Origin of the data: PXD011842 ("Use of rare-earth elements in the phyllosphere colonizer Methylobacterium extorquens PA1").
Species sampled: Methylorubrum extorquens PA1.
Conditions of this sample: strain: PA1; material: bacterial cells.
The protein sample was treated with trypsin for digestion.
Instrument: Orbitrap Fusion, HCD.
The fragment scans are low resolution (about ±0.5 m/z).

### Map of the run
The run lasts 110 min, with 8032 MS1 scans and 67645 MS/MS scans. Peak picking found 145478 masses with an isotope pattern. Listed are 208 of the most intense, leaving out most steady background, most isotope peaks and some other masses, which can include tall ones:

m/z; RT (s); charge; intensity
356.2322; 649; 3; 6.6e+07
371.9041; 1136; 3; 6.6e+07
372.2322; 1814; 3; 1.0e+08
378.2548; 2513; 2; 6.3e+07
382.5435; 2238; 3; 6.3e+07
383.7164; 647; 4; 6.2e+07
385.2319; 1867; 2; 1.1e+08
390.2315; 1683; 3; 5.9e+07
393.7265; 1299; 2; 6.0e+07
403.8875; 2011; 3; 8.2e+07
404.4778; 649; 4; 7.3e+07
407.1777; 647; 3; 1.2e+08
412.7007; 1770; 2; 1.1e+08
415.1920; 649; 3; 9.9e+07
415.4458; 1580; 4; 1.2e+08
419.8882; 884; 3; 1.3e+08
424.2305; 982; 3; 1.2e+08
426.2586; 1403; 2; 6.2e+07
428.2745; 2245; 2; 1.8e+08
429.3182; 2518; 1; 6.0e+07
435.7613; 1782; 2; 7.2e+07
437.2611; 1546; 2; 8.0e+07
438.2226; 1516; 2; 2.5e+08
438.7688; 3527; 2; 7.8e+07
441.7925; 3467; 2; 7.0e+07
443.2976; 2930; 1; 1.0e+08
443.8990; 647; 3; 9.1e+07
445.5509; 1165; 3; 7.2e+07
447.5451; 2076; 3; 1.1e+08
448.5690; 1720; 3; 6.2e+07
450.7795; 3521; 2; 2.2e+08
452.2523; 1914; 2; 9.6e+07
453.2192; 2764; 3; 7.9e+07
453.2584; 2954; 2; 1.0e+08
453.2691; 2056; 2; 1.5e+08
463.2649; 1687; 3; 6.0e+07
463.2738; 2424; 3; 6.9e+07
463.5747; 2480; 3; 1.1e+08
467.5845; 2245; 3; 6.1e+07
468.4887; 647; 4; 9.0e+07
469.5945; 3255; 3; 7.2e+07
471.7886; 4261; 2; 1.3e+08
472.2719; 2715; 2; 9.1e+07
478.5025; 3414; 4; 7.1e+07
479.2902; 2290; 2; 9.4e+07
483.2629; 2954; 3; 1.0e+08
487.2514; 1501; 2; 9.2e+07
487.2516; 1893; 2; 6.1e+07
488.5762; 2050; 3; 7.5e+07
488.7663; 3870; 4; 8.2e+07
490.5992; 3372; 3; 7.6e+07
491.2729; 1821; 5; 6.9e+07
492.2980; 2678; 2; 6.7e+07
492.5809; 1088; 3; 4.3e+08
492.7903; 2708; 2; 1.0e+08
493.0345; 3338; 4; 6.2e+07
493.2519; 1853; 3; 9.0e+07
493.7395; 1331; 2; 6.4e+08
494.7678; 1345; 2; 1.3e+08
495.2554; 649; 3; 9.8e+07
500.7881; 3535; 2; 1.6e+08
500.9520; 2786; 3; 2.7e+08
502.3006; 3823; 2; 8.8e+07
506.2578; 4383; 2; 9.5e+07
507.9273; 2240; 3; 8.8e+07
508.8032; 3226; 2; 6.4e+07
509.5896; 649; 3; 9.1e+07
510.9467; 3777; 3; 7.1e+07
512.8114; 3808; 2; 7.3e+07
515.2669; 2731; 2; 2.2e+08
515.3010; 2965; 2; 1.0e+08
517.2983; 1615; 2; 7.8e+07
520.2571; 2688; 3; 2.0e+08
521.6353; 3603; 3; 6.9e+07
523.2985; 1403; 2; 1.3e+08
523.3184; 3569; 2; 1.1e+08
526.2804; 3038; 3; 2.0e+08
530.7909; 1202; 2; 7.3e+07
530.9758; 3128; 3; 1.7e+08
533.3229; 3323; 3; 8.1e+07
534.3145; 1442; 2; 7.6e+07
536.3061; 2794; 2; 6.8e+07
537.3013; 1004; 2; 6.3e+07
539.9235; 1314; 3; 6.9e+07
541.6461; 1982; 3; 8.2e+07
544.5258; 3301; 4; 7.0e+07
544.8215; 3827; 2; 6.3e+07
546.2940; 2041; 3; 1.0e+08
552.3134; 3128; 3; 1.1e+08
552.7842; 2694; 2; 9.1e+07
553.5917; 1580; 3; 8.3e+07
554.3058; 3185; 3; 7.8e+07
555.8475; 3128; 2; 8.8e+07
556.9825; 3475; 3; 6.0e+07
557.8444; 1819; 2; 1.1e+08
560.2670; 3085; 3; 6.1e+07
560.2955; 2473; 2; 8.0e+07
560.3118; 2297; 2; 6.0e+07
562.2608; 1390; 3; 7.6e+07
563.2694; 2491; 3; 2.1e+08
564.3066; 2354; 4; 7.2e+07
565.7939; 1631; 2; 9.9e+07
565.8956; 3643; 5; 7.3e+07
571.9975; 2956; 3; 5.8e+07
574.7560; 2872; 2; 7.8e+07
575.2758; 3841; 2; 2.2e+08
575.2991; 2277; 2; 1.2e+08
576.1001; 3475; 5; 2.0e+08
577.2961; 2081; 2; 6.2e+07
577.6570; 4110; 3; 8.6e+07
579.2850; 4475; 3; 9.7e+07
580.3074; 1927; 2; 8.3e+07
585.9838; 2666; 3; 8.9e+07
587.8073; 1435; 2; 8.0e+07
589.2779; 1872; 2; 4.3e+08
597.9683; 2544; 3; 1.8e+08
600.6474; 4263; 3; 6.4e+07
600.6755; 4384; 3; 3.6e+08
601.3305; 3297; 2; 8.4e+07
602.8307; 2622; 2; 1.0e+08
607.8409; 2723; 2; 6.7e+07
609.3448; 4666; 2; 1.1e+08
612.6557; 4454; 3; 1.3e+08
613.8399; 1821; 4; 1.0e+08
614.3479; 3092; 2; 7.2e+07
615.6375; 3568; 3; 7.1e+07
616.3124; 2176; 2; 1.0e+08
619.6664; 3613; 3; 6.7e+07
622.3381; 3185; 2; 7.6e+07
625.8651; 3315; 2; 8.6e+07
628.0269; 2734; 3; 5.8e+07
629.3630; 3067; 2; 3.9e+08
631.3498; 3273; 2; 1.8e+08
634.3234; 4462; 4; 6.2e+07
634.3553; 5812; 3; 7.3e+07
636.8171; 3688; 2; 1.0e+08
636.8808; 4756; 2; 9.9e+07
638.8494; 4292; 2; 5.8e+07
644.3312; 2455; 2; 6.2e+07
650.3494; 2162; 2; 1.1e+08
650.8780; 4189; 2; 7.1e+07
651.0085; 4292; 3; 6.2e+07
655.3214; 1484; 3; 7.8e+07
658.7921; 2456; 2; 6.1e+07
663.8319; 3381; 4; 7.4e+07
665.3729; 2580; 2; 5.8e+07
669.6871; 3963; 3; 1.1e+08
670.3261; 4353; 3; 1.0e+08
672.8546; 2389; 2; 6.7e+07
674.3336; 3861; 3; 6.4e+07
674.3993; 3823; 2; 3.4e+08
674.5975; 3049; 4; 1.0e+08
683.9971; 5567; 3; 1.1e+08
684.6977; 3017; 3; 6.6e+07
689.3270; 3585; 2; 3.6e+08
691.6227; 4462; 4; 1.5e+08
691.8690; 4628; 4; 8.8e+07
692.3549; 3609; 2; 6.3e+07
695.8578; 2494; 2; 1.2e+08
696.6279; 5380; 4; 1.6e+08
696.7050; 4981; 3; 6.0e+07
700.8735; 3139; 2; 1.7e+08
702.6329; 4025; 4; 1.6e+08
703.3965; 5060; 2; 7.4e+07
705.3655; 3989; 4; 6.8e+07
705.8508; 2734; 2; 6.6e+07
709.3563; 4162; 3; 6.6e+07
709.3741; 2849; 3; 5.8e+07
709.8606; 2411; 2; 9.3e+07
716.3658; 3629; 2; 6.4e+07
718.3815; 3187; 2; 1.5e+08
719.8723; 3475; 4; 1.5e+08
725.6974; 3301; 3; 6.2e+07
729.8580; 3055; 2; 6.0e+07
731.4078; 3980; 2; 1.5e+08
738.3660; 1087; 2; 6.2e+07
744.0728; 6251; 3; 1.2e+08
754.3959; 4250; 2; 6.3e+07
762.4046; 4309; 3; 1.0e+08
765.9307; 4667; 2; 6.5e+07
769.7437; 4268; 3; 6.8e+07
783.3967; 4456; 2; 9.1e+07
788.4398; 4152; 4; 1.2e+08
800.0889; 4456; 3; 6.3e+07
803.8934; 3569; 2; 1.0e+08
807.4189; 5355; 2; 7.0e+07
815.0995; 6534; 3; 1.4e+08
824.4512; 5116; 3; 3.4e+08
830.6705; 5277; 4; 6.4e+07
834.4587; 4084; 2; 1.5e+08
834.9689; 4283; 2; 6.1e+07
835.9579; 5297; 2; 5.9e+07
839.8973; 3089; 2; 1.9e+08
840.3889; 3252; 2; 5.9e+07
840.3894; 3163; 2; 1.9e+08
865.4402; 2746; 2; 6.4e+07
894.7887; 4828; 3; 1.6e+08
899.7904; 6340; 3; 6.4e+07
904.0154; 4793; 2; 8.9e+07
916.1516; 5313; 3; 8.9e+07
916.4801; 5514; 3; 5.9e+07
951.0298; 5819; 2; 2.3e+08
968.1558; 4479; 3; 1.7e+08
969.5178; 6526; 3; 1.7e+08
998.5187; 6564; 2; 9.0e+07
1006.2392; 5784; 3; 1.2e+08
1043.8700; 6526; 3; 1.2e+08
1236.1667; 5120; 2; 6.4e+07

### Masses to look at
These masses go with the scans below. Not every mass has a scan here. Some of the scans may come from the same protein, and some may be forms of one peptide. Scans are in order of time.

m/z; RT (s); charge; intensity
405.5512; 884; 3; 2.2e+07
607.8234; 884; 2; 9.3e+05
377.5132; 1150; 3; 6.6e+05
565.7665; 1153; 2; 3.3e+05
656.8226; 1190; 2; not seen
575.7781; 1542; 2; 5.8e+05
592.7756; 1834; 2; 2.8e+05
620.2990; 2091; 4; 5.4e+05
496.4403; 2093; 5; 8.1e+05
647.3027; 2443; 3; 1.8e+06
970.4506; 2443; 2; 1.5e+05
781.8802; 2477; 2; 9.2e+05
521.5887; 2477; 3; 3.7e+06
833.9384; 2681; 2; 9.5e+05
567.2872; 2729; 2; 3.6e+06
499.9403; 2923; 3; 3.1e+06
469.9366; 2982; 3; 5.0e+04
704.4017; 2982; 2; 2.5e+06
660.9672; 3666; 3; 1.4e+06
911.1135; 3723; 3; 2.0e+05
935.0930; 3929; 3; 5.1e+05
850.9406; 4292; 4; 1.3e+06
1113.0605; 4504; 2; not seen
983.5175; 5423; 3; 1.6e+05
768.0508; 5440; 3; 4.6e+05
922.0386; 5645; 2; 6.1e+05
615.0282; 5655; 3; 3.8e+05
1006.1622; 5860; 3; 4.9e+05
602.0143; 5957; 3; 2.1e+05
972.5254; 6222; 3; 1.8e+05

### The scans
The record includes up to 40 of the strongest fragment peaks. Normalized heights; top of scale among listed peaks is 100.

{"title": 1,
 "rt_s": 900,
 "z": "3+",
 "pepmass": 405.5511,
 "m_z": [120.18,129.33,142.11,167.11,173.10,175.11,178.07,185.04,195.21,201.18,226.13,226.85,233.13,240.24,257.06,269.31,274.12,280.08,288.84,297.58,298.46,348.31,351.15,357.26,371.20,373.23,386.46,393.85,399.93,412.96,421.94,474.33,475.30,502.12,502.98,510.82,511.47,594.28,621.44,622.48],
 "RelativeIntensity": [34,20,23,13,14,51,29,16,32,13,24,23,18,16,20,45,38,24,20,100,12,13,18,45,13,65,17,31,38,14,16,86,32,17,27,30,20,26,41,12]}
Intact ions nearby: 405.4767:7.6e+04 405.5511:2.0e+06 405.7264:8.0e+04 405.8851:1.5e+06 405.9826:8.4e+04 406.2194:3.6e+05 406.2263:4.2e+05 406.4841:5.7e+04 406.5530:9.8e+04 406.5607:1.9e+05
Ranking:
* GHRQDFTVVR 99%
Assigned peaks: 120.18 -> imm(F) | 167.11 -> a2 | 175.11 -> y1 | 195.21 -> b2 | 240.24 -> b4^2+ | 274.12 -> y2 | 288.84 -> b5-18^2+ | 297.58 -> b5^2+ | 351.15 -> b3 | 371.20 -> b6^2+ | 373.23 -> y3 | 399.93 -> precursor-18^3+ | 421.94 -> b7^2+ | 474.33 -> y4 | 475.30 -> y4 iso1 | 510.82 -> y8^2+ | 594.28 -> b5 | 621.44 -> y5 | 622.48 -> y5 iso1

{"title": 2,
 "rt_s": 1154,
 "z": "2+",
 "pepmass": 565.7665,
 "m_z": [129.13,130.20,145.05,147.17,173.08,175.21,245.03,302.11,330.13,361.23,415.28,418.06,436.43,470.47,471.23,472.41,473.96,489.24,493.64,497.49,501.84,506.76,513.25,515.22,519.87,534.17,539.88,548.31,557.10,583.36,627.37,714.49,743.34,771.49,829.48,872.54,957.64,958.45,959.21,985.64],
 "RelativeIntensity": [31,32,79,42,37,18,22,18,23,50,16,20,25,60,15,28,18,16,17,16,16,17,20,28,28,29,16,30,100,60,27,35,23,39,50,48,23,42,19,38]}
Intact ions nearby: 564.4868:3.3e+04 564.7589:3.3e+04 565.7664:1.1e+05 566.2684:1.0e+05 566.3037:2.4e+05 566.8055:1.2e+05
Ranking:
* TAEDMGTHLR 99%
Assigned peaks: 145.05 -> a2 | 173.08 -> b2 | 175.21 -> y1 | 302.11 -> b3 | 415.28 -> y7^2+ | 515.22 -> y9^2+ | 548.31 -> b5 | 557.10 -> precursor-18^2+ | 583.36 -> y5 | 714.49 -> y6 | 829.48 -> y7 | 958.45 -> y8

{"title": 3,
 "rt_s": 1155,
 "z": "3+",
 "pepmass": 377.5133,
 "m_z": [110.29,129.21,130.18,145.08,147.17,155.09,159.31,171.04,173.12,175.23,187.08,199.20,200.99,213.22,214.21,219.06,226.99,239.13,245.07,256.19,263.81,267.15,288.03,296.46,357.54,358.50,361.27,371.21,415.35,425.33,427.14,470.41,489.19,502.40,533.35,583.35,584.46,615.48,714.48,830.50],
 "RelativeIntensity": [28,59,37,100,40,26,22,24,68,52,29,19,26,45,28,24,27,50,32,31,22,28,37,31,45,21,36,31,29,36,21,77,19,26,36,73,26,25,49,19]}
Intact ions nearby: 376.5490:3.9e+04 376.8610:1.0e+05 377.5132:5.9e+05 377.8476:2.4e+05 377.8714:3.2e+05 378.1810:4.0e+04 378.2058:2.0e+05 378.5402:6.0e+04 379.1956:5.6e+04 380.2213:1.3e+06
Same neutral mass as scan 2, in a different charge state and at about the same time. The peaks in common include that scan's b2, y1, y5, y6 and y7^2+.
Ranking:
* TAEDMGTHLR 99%
Assigned peaks: 145.08 -> a2 | 155.09 -> b2-18 | 173.12 -> b2 | 175.23 -> y1 | 213.22 -> y3^2+ | 239.13 -> y6^3+ | 263.81 -> y4^2+ | 357.54 -> y6^2+ | 415.35 -> y7^2+ | 425.33 -> y3 | 583.35 -> y5 | 584.46 -> y5 iso1 | 714.48 -> y6

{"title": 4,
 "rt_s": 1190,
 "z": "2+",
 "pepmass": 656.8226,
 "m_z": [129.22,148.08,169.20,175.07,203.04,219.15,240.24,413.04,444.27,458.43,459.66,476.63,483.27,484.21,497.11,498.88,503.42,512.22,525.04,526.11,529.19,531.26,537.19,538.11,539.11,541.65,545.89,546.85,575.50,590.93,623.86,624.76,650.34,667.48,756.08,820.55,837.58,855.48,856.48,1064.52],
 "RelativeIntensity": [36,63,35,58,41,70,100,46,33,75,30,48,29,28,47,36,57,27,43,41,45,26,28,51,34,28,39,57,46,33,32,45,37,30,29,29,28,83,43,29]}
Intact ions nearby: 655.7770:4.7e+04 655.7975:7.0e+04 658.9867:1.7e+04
Ranking:
* KAEPAAESAPAAAE 99%
Assigned peaks: 148.08 -> y1 | 219.15 -> y2 | 458.43 -> y5 | 497.11 -> b5 | 512.22 -> b11^2+ or y6-17 | 529.19 -> y6 | 837.58 -> b9-18 | 855.48 -> b9 | 856.48 -> b9 iso1

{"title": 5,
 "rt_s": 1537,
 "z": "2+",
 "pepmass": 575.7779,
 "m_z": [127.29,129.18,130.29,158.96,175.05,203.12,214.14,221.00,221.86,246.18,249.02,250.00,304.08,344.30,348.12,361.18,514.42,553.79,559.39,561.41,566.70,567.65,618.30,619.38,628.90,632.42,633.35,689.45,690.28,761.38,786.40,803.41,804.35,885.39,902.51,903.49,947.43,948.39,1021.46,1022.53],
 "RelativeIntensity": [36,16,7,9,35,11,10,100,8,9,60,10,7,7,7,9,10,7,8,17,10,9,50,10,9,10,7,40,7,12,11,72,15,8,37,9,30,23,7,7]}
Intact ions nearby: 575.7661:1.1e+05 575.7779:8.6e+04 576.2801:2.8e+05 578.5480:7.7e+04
Ranking:
* TFVNAGGEEAR 99%
Assigned peaks: 175.05 -> y1 | 221.00 -> a2 | 246.18 -> y2 | 249.02 -> b2 | 348.12 -> b3 | 561.41 -> y5 | 566.70 -> precursor-18^2+ | 618.30 -> y6 | 619.38 -> y6 iso1 | 689.45 -> y7 | 690.28 -> y7 iso1 | 786.40 -> y8-17 | 803.41 -> y8 | 804.35 -> y8 iso1 | 885.39 -> y9-17 | 902.51 -> y9 | 903.49 -> y9 iso1

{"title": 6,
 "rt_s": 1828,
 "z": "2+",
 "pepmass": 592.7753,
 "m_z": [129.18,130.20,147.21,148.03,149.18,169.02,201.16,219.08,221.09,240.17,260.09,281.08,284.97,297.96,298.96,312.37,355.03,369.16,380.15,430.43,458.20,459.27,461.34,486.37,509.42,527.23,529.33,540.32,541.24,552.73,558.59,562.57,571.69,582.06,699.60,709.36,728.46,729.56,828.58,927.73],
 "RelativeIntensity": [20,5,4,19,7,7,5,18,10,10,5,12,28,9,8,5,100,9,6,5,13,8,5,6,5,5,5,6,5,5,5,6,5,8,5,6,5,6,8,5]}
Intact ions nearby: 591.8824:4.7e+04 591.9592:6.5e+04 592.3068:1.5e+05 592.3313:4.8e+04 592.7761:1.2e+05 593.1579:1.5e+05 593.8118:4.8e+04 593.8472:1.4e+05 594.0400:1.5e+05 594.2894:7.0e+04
Relative to scan 4, the neutral mass is about 128.09 Da lighter. Shared peaks include that scan's y1, y2, y5 and y6. Shifted by that mass: that scan's b5 to 369.16 (b4 here).
Ranking:
* AEPAAESAPAAAE 99%
Assigned peaks: 148.03 -> y1 | 219.08 -> y2 | 281.08 -> b3-17 | 297.96 -> b3 | 369.16 -> b4 | 458.20 -> y5 | 529.33 -> y6 | 709.36 -> b8-18

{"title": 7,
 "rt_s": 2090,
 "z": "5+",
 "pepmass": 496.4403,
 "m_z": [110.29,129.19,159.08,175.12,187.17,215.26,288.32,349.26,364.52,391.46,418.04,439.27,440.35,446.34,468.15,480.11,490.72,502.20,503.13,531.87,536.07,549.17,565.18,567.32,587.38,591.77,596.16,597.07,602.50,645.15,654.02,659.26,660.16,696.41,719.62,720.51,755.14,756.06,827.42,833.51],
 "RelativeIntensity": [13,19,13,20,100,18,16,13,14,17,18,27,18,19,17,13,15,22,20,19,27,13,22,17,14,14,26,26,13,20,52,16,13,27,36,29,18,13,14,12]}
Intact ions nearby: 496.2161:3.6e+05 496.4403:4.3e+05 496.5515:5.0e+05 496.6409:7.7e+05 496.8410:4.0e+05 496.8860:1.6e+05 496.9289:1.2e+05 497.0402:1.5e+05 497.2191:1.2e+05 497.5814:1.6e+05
Ranking:
* TLTGLHYSPAMDEKTHEQTYR 99%
Assigned peaks: 175.12 -> y1 | 187.17 -> a2 | 215.26 -> b2 | 288.32 -> a3 | 439.27 -> y3 | 531.87 -> y8^2+ | 567.32 -> y4 | 654.02 -> y10^2+ | 696.41 -> y5 | 719.62 -> y11^2+ | 755.14 -> y12^2+ | 833.51 -> y6

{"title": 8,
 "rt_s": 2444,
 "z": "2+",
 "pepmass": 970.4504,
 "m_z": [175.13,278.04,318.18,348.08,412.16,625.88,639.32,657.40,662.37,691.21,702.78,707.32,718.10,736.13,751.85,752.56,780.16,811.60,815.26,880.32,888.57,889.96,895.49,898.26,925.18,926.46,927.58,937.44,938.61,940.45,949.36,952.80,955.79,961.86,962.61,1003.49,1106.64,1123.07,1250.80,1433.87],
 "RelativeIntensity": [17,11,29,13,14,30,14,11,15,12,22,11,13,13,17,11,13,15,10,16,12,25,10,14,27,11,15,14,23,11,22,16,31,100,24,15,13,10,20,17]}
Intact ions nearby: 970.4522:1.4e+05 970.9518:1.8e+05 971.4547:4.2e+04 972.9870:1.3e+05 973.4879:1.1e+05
Ranking:
* SGNAC(cam)AEALEGEGYRVTR 90%
Assigned peaks: 175.13 -> y1 | 625.88 -> y11^2+ | 662.37 -> a7 | 880.32 -> y7 | 937.44 -> y8 | 961.86 -> precursor-18^2+ | 1003.49 -> b10 | 1250.80 -> y11

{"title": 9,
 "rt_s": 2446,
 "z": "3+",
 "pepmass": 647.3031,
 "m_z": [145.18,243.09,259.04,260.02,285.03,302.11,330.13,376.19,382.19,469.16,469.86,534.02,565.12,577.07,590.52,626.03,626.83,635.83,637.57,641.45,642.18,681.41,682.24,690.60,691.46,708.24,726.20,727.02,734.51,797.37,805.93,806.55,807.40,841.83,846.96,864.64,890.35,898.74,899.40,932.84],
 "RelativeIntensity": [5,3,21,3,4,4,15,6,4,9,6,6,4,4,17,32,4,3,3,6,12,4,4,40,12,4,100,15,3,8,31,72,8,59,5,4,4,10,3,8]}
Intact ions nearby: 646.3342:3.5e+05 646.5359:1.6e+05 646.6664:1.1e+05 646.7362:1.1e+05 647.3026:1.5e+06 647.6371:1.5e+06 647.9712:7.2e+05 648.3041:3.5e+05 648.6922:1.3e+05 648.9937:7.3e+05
Ranking:
* SGNAC(cam)AEALEGEGYRVTR 99%
Assigned peaks: 145.18 -> b2 | 259.04 -> b3 | 330.13 -> b4 | 469.16 -> y8^2+ | 534.02 -> y9^2+ | 590.52 -> y10^2+ | 626.03 -> y11^2+ | 641.45 -> precursor-18^3+ | 681.41 -> y12-18^2+ | 690.60 -> y12^2+ | 726.20 -> y13^2+ | 734.51 -> y6-17 | 797.37 -> y14-17^2+ or y14-18^2+ | 805.93 -> y14^2+ | 841.83 -> y15^2+ | 898.74 -> y16^2+

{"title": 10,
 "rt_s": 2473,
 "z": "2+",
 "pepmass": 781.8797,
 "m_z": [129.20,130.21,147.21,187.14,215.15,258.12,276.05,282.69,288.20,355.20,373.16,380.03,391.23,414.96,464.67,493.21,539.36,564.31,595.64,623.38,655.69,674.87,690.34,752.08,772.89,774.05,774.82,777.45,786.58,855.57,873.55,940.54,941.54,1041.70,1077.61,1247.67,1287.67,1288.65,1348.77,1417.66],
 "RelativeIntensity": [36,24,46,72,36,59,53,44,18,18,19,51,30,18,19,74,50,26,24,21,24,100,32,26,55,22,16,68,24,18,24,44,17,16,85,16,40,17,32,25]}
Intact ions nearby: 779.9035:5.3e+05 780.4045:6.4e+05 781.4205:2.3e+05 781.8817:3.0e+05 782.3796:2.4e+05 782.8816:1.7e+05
Ranking:
* TLTGLHYSPAMDEK 99%
Assigned peaks: 129.20 -> y1-18 | 147.21 -> y1 | 187.14 -> a2 | 215.15 -> b2 | 276.05 -> y2 | 288.20 -> a3 | 355.20 -> b4-18 | 373.16 -> b4 | 391.23 -> y3 | 539.36 -> y9^2+ | 623.38 -> b6 | 674.87 -> y12^2+ | 690.34 -> y6 | 772.89 -> precursor-18^2+ | 777.45 -> y7 | 786.58 -> b7 | 855.57 -> b8-18 | 873.55 -> b8 | 940.54 -> y8 | 941.54 -> y8 iso1 | 1041.70 -> b10 | 1077.61 -> y9 | 1247.67 -> y11 | 1287.67 -> b12 | 1288.65 -> b12 iso1 | 1348.77 -> y12

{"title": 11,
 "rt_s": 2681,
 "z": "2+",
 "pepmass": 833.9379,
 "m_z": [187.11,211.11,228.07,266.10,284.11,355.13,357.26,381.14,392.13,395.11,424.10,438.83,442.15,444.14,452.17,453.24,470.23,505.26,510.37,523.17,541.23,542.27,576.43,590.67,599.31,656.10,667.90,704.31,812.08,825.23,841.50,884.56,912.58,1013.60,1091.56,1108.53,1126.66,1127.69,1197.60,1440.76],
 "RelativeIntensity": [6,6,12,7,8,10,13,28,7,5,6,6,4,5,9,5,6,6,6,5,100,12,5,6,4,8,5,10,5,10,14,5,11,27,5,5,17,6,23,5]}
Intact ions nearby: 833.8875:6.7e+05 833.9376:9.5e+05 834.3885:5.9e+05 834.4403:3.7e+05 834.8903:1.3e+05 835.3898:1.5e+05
Ranking:
* VQELALTAHQALGC(cam)R 99%
Assigned peaks: 211.11 -> b2-17 | 228.07 -> b2 | 357.26 -> b3 | 392.13 -> y3 | 442.15 -> a4 | 452.17 -> b4-18 | 470.23 -> b4 | 505.26 -> y4 | 523.17 -> b5-18 | 541.23 -> b5 | 542.27 -> b5 iso1 | 576.43 -> y5 | 599.31 -> y11^2+ | 656.10 -> y12^2+ | 704.31 -> y6 | 825.23 -> precursor-18^2+ | 841.50 -> y7 | 912.58 -> y8 | 1013.60 -> y9 | 1091.56 -> b10 | 1108.53 -> y10-18 | 1126.66 -> y10 | 1127.69 -> y10 iso1 | 1197.60 -> y11

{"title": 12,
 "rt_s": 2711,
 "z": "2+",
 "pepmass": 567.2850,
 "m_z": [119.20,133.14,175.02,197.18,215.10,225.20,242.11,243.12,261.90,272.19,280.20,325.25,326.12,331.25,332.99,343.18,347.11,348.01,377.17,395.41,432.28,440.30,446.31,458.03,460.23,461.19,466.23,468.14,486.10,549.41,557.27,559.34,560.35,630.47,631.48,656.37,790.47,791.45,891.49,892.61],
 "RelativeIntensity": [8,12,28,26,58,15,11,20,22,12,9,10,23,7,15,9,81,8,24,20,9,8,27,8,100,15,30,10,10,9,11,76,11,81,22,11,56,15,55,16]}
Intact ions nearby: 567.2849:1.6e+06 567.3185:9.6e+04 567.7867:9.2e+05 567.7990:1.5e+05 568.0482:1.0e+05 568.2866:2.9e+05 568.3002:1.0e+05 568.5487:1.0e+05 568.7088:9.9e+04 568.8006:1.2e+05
Ranking:
* ELTC(cam)AVLGDR 99%
Assigned peaks: 175.02 -> y1 | 215.10 -> a2 | 225.20 -> b2-18 | 243.12 -> b2 | 272.19 -> y2-18 | 280.20 -> y5^2+ | 326.12 -> b3-18 | 347.11 -> y3 | 446.31 -> y8^2+ | 460.23 -> y4 | 461.19 -> y4 iso1 | 486.10 -> b4-18 | 557.27 -> b5-18 | 559.34 -> y5 | 560.35 -> y5 iso1 | 630.47 -> y6 | 631.48 -> y6 iso1 | 656.37 -> b6-18 | 790.47 -> y7 | 791.45 -> y7 iso1 | 891.49 -> y8 | 892.61 -> y8 iso1

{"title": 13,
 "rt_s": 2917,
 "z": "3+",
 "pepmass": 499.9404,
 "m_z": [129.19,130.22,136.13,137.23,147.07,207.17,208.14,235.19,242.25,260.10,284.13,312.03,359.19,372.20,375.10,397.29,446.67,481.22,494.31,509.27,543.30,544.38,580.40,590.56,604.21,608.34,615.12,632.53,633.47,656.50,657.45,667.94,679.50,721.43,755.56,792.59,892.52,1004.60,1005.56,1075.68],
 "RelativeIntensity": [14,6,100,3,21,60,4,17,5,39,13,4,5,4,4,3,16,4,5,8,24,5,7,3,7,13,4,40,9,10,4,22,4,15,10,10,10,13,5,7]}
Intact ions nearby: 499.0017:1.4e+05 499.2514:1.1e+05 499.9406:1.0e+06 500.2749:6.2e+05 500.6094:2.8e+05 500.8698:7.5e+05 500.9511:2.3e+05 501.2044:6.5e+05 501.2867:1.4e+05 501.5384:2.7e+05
Ranking:
* YAGGGSIHVLPADLK 99%
Assigned peaks: 129.19 -> y1-18 | 136.13 -> imm(Y) | 147.07 -> y1 | 207.17 -> a2 | 235.19 -> b2 | 242.25 -> y2-18 | 260.10 -> y2 | 372.20 -> b8^2+ | 375.10 -> y3 | 446.67 -> y8^2+ | 543.30 -> y5 | 544.38 -> y5 iso1 | 604.21 -> y12^2+ | 632.53 -> y13^2+ | 656.50 -> y6 | 657.45 -> y6 iso1 | 667.94 -> y14^2+ | 755.56 -> y7 | 892.52 -> y8 | 1075.68 -> y10-17

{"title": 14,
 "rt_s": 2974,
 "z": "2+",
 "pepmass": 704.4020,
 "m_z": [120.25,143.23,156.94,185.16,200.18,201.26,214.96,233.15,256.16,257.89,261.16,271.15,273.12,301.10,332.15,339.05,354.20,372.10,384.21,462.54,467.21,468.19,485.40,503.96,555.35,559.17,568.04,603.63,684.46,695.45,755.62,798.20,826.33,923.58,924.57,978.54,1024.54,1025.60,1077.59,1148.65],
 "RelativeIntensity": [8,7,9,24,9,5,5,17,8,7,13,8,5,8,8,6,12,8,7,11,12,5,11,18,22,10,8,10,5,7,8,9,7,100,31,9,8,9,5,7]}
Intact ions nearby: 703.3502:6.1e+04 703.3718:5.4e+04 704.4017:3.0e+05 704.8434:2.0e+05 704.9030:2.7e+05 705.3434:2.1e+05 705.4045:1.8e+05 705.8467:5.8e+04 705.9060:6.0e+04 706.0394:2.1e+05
Ranking:
* IAAQTPAAEPIGLR 99%
Assigned peaks: 185.16 -> b2 | 256.16 -> b3 | 271.15 -> y2-17 | 384.21 -> b4 | 462.54 -> y9^2+ | 467.21 -> b5-18 | 485.40 -> b5 | 503.96 -> y10-18^2+ | 555.35 -> y5 | 568.04 -> y11-18^2+ | 684.46 -> y6 | 695.45 -> precursor-18^2+ | 755.62 -> y7 | 923.58 -> y9 | 924.57 -> y9 iso1 | 1024.54 -> y10

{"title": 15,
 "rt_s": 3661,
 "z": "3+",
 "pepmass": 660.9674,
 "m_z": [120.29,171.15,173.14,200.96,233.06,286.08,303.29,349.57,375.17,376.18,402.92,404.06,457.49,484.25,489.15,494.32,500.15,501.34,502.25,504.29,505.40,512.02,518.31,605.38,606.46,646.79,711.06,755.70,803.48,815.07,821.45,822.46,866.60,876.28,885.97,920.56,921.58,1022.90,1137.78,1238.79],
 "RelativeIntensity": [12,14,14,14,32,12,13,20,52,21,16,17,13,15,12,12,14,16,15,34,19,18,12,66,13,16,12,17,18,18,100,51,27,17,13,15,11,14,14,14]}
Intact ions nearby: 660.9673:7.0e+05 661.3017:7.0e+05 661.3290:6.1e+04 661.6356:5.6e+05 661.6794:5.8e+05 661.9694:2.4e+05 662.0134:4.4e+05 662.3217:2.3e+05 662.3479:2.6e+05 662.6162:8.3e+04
Ranking: no peptide assigned

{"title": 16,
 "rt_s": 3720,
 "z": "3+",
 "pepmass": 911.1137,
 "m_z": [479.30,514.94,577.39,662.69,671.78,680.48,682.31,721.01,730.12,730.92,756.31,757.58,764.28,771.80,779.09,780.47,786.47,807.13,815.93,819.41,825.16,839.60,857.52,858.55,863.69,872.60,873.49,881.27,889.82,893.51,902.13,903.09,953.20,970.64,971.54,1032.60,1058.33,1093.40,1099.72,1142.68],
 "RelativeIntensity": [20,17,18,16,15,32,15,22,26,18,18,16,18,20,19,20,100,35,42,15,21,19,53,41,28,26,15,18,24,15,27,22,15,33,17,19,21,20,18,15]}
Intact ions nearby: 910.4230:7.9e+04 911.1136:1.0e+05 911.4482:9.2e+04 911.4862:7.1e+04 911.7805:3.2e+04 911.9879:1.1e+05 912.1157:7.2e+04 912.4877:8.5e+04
Ranking: unassigned

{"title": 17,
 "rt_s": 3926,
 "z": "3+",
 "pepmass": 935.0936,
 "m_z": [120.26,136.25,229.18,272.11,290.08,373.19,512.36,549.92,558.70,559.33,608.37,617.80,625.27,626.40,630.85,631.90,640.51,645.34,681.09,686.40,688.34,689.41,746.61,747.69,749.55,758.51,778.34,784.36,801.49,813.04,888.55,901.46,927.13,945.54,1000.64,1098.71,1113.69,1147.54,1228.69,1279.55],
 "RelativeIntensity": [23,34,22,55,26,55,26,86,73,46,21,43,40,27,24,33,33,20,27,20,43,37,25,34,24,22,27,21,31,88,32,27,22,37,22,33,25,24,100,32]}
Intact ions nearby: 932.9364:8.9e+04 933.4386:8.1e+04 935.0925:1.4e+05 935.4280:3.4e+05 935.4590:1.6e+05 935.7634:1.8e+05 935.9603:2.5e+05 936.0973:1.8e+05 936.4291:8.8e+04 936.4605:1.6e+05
Ranking:
* HAVGSYASGANTYVMFSDGSIEADTPR 99%
Assigned peaks: 120.26 -> imm(F) | 136.25 -> imm(Y) | 272.11 -> y2 | 373.19 -> y3 | 558.70 -> b12^2+ | 559.33 -> y5 | 640.51 -> b13^2+ | 681.09 -> b14-18^2+ | 686.40 -> b7 | 688.34 -> y6 | 746.61 -> b15-18^2+ | 784.36 -> y7-17 | 801.49 -> y7 | 888.55 -> y8 | 901.46 -> b10 | 945.54 -> y9 | 1147.54 -> y11 | 1279.55 -> b13

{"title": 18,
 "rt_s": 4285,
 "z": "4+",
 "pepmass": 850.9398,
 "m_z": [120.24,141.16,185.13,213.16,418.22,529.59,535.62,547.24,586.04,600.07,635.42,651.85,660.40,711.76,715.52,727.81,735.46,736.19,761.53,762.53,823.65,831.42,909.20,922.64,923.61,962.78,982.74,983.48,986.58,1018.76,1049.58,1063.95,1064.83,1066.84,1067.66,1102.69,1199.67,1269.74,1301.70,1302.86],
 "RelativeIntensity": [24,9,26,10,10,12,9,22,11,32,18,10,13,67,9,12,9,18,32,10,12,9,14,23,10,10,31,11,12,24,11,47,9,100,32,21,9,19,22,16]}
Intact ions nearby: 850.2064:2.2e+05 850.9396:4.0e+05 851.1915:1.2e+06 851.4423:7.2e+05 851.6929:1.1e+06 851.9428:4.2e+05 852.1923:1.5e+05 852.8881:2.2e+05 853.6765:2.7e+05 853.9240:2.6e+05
Ranking:
* LVGGRPAGDVFEAPAFEEEKPGVSSLTIEGSVR 90%
Assigned peaks: 120.24 -> imm(F) | 185.13 -> a2 | 213.16 -> b2 | 418.22 -> y4 | 535.62 -> b11^2+ | 547.24 -> y5 | 600.07 -> b12^2+ | 635.42 -> b13^2+ | 660.40 -> y6 | 711.76 -> y20^3+ | 715.52 -> y14^2+ | 735.46 -> y21^3+ | 761.53 -> y7 | 762.53 -> y7 iso1 | 823.65 -> b9 | 909.20 -> y17^2+ | 922.64 -> b10 | 923.61 -> b10 iso1 | 982.74 -> y18^2+ | 986.58 -> b19^2+ | 1063.95 -> y31^3+ | 1066.84 -> y20^2+ | 1269.74 -> b13 | 1301.70 -> y13 | 1302.86 -> y13 iso1

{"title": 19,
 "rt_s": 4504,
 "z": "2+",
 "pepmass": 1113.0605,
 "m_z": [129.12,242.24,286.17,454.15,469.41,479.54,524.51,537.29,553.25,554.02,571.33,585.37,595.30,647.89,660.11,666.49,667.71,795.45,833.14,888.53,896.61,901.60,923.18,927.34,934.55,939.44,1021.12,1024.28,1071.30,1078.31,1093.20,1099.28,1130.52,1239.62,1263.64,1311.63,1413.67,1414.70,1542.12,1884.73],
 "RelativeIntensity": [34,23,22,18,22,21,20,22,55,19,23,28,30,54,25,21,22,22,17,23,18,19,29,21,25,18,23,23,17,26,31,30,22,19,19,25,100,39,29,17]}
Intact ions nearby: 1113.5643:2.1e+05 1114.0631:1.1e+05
Ranking:
* ALGVTEIKPVSGEWYDFDAK 90%
Assigned peaks: 129.12 -> y1-18 | 242.24 -> b3 | 553.25 -> b6-18 | 571.33 -> b6 | 595.30 -> y5 | 666.49 -> b7-18 | 795.45 -> b8-17 | 927.34 -> y7-17 | 1021.12 -> y18^2+ | 1130.52 -> y9 | 1263.64 -> b13-18 | 1413.67 -> y12 | 1414.70 -> y12 iso1

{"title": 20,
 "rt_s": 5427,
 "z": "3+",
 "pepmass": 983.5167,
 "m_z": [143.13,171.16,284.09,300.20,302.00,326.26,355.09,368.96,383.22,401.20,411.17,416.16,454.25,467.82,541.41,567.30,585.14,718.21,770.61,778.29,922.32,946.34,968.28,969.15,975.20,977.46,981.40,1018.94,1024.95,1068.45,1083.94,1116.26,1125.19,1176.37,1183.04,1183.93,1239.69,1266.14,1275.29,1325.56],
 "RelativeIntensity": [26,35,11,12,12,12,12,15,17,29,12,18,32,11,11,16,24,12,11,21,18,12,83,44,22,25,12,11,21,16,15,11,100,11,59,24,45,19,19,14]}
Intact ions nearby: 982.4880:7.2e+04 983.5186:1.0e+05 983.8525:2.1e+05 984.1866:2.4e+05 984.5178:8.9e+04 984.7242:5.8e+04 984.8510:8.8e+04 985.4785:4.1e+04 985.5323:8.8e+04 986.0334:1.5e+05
Ranking:
* AVETALDGGSLPLVAGGDHSLSLGSIDGALR 90%
Assigned peaks: 143.13 -> a2 | 171.16 -> b2 | 300.20 -> b3 | 383.22 -> b4-18 | 401.20 -> b4 | 416.16 -> y4 | 454.25 -> b5-18 | 567.30 -> b6-18 | 585.14 -> b6 | 778.29 -> y16^2+ | 968.28 -> y20^2+ | 977.46 -> precursor-18^3+ | 981.40 -> b21^2+ | 1024.95 -> y21^2+ or b22^2+ | 1068.45 -> y22^2+ | 1116.26 -> y24-18^2+ | 1125.19 -> y24^2+ | 1183.04 -> y25^2+ | 1325.56 -> y13

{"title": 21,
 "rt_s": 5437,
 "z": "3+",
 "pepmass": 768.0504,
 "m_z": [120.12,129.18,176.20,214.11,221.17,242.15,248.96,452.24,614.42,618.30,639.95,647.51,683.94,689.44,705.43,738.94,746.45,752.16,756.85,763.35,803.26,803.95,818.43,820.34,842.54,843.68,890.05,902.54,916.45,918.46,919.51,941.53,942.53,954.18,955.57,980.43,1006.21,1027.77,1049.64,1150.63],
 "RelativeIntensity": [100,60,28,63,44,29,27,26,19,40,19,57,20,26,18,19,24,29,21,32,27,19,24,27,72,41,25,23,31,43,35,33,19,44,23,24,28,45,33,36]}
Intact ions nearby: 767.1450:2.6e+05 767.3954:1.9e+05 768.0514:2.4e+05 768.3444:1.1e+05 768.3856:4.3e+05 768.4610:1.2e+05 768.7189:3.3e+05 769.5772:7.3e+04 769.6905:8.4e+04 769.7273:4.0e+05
Compared with scan 5, the neutral mass is about 1151.59 Da heavier. The peaks in common include that scan's y6, y7, y8 and y9.
Ranking:
* FTFASLDELKTFVNAGGEEAR 99%
Assigned peaks: 120.12 -> imm(F) | 221.17 -> a2 | 248.96 -> b2 | 618.30 -> y6 | 639.95 -> y12^2+ | 689.44 -> y7 | 752.16 -> y14-18^2+ | 803.26 -> y8 | 818.43 -> y15^2+ | 902.54 -> y9 | 918.46 -> y17^2+ | 954.18 -> y18^2+ | 955.57 -> b18-18^2+ | 1027.77 -> y19^2+ | 1049.64 -> y10 | 1150.63 -> y11

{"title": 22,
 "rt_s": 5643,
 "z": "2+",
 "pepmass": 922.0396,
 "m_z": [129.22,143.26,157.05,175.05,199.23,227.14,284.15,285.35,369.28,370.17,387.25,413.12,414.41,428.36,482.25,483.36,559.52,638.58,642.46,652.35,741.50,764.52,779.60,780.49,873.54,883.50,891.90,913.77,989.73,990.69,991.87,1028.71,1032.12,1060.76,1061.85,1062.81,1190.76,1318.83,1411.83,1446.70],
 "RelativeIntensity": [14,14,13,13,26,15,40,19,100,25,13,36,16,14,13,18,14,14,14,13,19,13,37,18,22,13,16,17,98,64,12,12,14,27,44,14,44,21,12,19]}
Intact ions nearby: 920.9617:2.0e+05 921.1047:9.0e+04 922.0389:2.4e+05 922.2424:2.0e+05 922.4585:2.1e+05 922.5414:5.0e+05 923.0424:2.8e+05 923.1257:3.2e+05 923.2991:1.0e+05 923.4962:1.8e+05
Ranking:
* ILGIEGAEAPLPSLLPPR 99%
Assigned peaks: 157.05 -> y1-18 | 175.05 -> y1 | 199.23 -> a2 | 227.14 -> b2 | 284.15 -> b3 | 369.28 -> y3 | 370.17 -> y3 iso1 | 482.25 -> y4 | 779.60 -> y7 | 780.49 -> y7 iso1 | 989.73 -> y9 | 990.69 -> y9 iso1 | 1060.76 -> y10 | 1446.70 -> y14

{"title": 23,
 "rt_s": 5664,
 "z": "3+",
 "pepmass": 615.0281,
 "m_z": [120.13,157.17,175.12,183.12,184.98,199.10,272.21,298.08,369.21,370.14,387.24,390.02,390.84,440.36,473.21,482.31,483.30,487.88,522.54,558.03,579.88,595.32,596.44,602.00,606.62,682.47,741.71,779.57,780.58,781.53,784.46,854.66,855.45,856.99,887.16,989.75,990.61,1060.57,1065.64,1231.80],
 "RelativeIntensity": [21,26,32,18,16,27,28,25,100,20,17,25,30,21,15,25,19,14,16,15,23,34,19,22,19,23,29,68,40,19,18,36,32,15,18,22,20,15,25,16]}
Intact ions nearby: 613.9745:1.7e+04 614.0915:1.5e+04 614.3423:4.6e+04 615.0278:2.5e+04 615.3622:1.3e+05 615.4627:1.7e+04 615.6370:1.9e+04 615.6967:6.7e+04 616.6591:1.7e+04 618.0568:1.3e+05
The same neutral mass as scan 22, in a different charge state and at about the same time. Recurring here: scan 22's y1, y3, y4, y7, y9 and y10.
Ranking:
* ILGIEGAEAPLPSLLPPR 99%
Assigned peaks: 157.17 -> y1-18 | 175.12 -> y1 | 272.21 -> y2 | 369.21 -> y3 | 370.14 -> y3 iso1 | 482.31 -> y4 | 595.32 -> y11^2+ or y5 | 682.47 -> y6 | 779.57 -> y7 | 854.66 -> b9 | 856.99 -> y17-17^2+ or y17-18^2+ | 989.75 -> y9 | 1060.57 -> y10

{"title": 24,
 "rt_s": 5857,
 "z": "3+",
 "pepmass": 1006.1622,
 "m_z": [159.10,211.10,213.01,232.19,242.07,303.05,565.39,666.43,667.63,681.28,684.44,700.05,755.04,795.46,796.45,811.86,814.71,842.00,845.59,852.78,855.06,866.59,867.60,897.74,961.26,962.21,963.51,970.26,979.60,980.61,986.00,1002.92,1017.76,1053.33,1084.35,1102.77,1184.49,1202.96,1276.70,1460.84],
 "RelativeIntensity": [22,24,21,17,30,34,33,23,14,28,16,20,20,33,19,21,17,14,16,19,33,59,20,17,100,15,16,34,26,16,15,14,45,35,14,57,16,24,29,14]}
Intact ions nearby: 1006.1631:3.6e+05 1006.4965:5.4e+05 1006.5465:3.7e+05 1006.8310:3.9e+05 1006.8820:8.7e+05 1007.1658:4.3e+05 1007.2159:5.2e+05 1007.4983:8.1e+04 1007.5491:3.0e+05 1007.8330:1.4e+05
Ranking:
* SHPPQILASDEWVYGEEVLAETYVAGR 90%
Assigned peaks: 159.10 -> imm(W) | 232.19 -> y2 | 303.05 -> y3 | 565.39 -> y5 | 666.43 -> y6 | 681.28 -> b12^2+ | 795.46 -> y7 | 796.45 -> y7 iso1 | 866.59 -> y8 | 867.60 -> y8 iso1 | 961.26 -> b17-18^2+ | 970.26 -> b17^2+ | 979.60 -> y9 | 980.61 -> y9 iso1 | 986.00 -> y17^2+ | 1102.77 -> b20-18^2+ | 1460.84 -> b13

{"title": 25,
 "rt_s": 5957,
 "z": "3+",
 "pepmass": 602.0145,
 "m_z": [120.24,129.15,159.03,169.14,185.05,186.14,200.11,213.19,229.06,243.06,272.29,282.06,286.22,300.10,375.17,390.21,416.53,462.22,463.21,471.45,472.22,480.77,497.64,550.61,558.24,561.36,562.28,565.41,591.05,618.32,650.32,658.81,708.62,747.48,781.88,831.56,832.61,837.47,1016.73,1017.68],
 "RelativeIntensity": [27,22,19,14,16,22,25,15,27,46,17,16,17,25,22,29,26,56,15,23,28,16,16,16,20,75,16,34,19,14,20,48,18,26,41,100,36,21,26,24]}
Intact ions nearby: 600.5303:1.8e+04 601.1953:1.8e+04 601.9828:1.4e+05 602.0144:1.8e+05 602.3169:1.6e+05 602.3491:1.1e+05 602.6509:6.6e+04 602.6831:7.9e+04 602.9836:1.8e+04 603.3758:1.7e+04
Ranking: no reliable match

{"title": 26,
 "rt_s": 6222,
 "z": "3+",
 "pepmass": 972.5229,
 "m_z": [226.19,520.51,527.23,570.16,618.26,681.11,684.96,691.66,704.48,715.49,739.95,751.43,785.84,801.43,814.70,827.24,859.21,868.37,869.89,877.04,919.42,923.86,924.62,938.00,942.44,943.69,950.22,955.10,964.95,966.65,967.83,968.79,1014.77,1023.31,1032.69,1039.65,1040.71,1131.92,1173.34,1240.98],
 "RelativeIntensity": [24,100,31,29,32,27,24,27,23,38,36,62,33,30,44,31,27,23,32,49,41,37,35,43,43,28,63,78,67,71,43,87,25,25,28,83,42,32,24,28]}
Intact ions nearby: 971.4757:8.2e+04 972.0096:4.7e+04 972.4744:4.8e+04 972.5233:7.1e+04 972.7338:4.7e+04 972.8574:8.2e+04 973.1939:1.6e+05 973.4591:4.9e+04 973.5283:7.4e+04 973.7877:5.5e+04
Ranking:
* PAPTTIDLIGAPIEIGTSEPGAVMGPAALR 60%
Assigned peaks: 520.51 -> y11^2+ | 527.23 -> y5 | 715.49 -> y7 | 814.70 -> y8 | 942.44 -> y10 | 966.65 -> precursor-18^3+ | 1032.69 -> b11-18 | 1039.65 -> y11 | 1040.71 -> y11 iso1

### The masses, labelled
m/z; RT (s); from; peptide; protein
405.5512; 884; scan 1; GHRQDFTVVR; rplU
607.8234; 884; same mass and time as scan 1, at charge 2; GHRQDFTVVR; rplU
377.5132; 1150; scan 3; TAEDMGTHLR; minC
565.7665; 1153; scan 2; TAEDMGTHLR; minC
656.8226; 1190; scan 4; KAEPAAESAPAAAE; rplU
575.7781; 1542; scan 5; TFVNAGGEEAR; Uncharacterized protein (A0AAX3WAZ2)
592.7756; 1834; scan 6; AEPAAESAPAAAE; rplU
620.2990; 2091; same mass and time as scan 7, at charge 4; TLTGLHYSPAMDEKTHEQTYR; Aa3-type cytochrome c oxidase subunit IV (A0A1S1P851)
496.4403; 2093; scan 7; TLTGLHYSPAMDEKTHEQTYR; Aa3-type cytochrome c oxidase subunit IV (A0A1S1P851)
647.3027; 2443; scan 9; SGNAC(cam)AEALEGEGYRVTR; ddl
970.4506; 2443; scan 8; SGNAC(cam)AEALEGEGYRVTR; ddl
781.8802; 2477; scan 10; TLTGLHYSPAMDEK; Aa3-type cytochrome c oxidase subunit IV (A0A1S1P851)
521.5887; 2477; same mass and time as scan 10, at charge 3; TLTGLHYSPAMDEK; Aa3-type cytochrome c oxidase subunit IV (A0A1S1P851)
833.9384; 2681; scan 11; VQELALTAHQALGC(cam)R; ddl
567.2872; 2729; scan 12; ELTC(cam)AVLGDR; ddl
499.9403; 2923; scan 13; YAGGGSIHVLPADLK; ddl
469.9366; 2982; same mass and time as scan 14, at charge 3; IAAQTPAAEPIGLR; Uncharacterized protein (A0AAX3WAZ2)
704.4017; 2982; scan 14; IAAQTPAAEPIGLR; Uncharacterized protein (A0AAX3WAZ2)
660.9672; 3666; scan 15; no label; -
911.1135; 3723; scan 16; no label; -
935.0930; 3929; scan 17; HAVGSYASGANTYVMFSDGSIEADTPR; Uncharacterized protein (A0AAX3WAZ2)
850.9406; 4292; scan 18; LVGGRPAGDVFEAPAFEEEKPGVSSLTIEGSVR; minC
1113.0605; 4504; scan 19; ALGVTEIKPVSGEWYDFDAK; ddl
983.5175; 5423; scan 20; AVETALDGGSLPLVAGGDHSLSLGSIDGALR; Arginase (A0A1S1P3N3)
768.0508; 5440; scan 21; FTFASLDELKTFVNAGGEEAR; Uncharacterized protein (A0AAX3WAZ2)
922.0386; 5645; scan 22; ILGIEGAEAPLPSLLPPR; minC
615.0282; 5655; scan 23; ILGIEGAEAPLPSLLPPR; minC
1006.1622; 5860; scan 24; SHPPQILASDEWVYGEEVLAETYVAGR; ddl
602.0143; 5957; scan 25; no label; -
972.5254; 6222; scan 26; PAPTTIDLIGAPIEIGTSEPGAVMGPAALR (uncertain); Arginase (A0A1S1P3N3), if the peptide is right

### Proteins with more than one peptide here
- Scans 1, 4 and 6: 3 peptides of Large ribosomal subunit protein bL21 (rplU, A9VYM8, Methylorubrum extorquens). These scans cover residues 88-97 and 117-130 of its 130 residues.
- Scans 2, 3, 18, 22 and 23: 3 peptides of Probable septum site-determining protein MinC (minC, A0AAX3WMT2, Methylorubrum extorquens). These scans cover residues 80-130 and 200-209 of its 228 residues.
- Scans 5, 14, 17 and 21: 4 peptides of Uncharacterized protein (KEC54_18175, A0AAX3WAZ2, Methylorubrum extorquens). These scans cover residues 214-227, 276-302 and 305-325 of its 328 residues.
- Scans 7 and 10: 2 peptides of Aa3-type cytochrome c oxidase subunit IV (BK022_05950, A0A1S1P851, Methylorubrum extorquens). These scans cover residues 6-26 of its 97 residues.
- Scans 8, 9, 11, 12, 13, 19 and 24: 6 peptides of D-alanine--D-alanine ligase (ddl, A9VWV8, Methylorubrum extorquens). These scans cover residues 22-39, 153-224 and 231-245 of its 307 residues.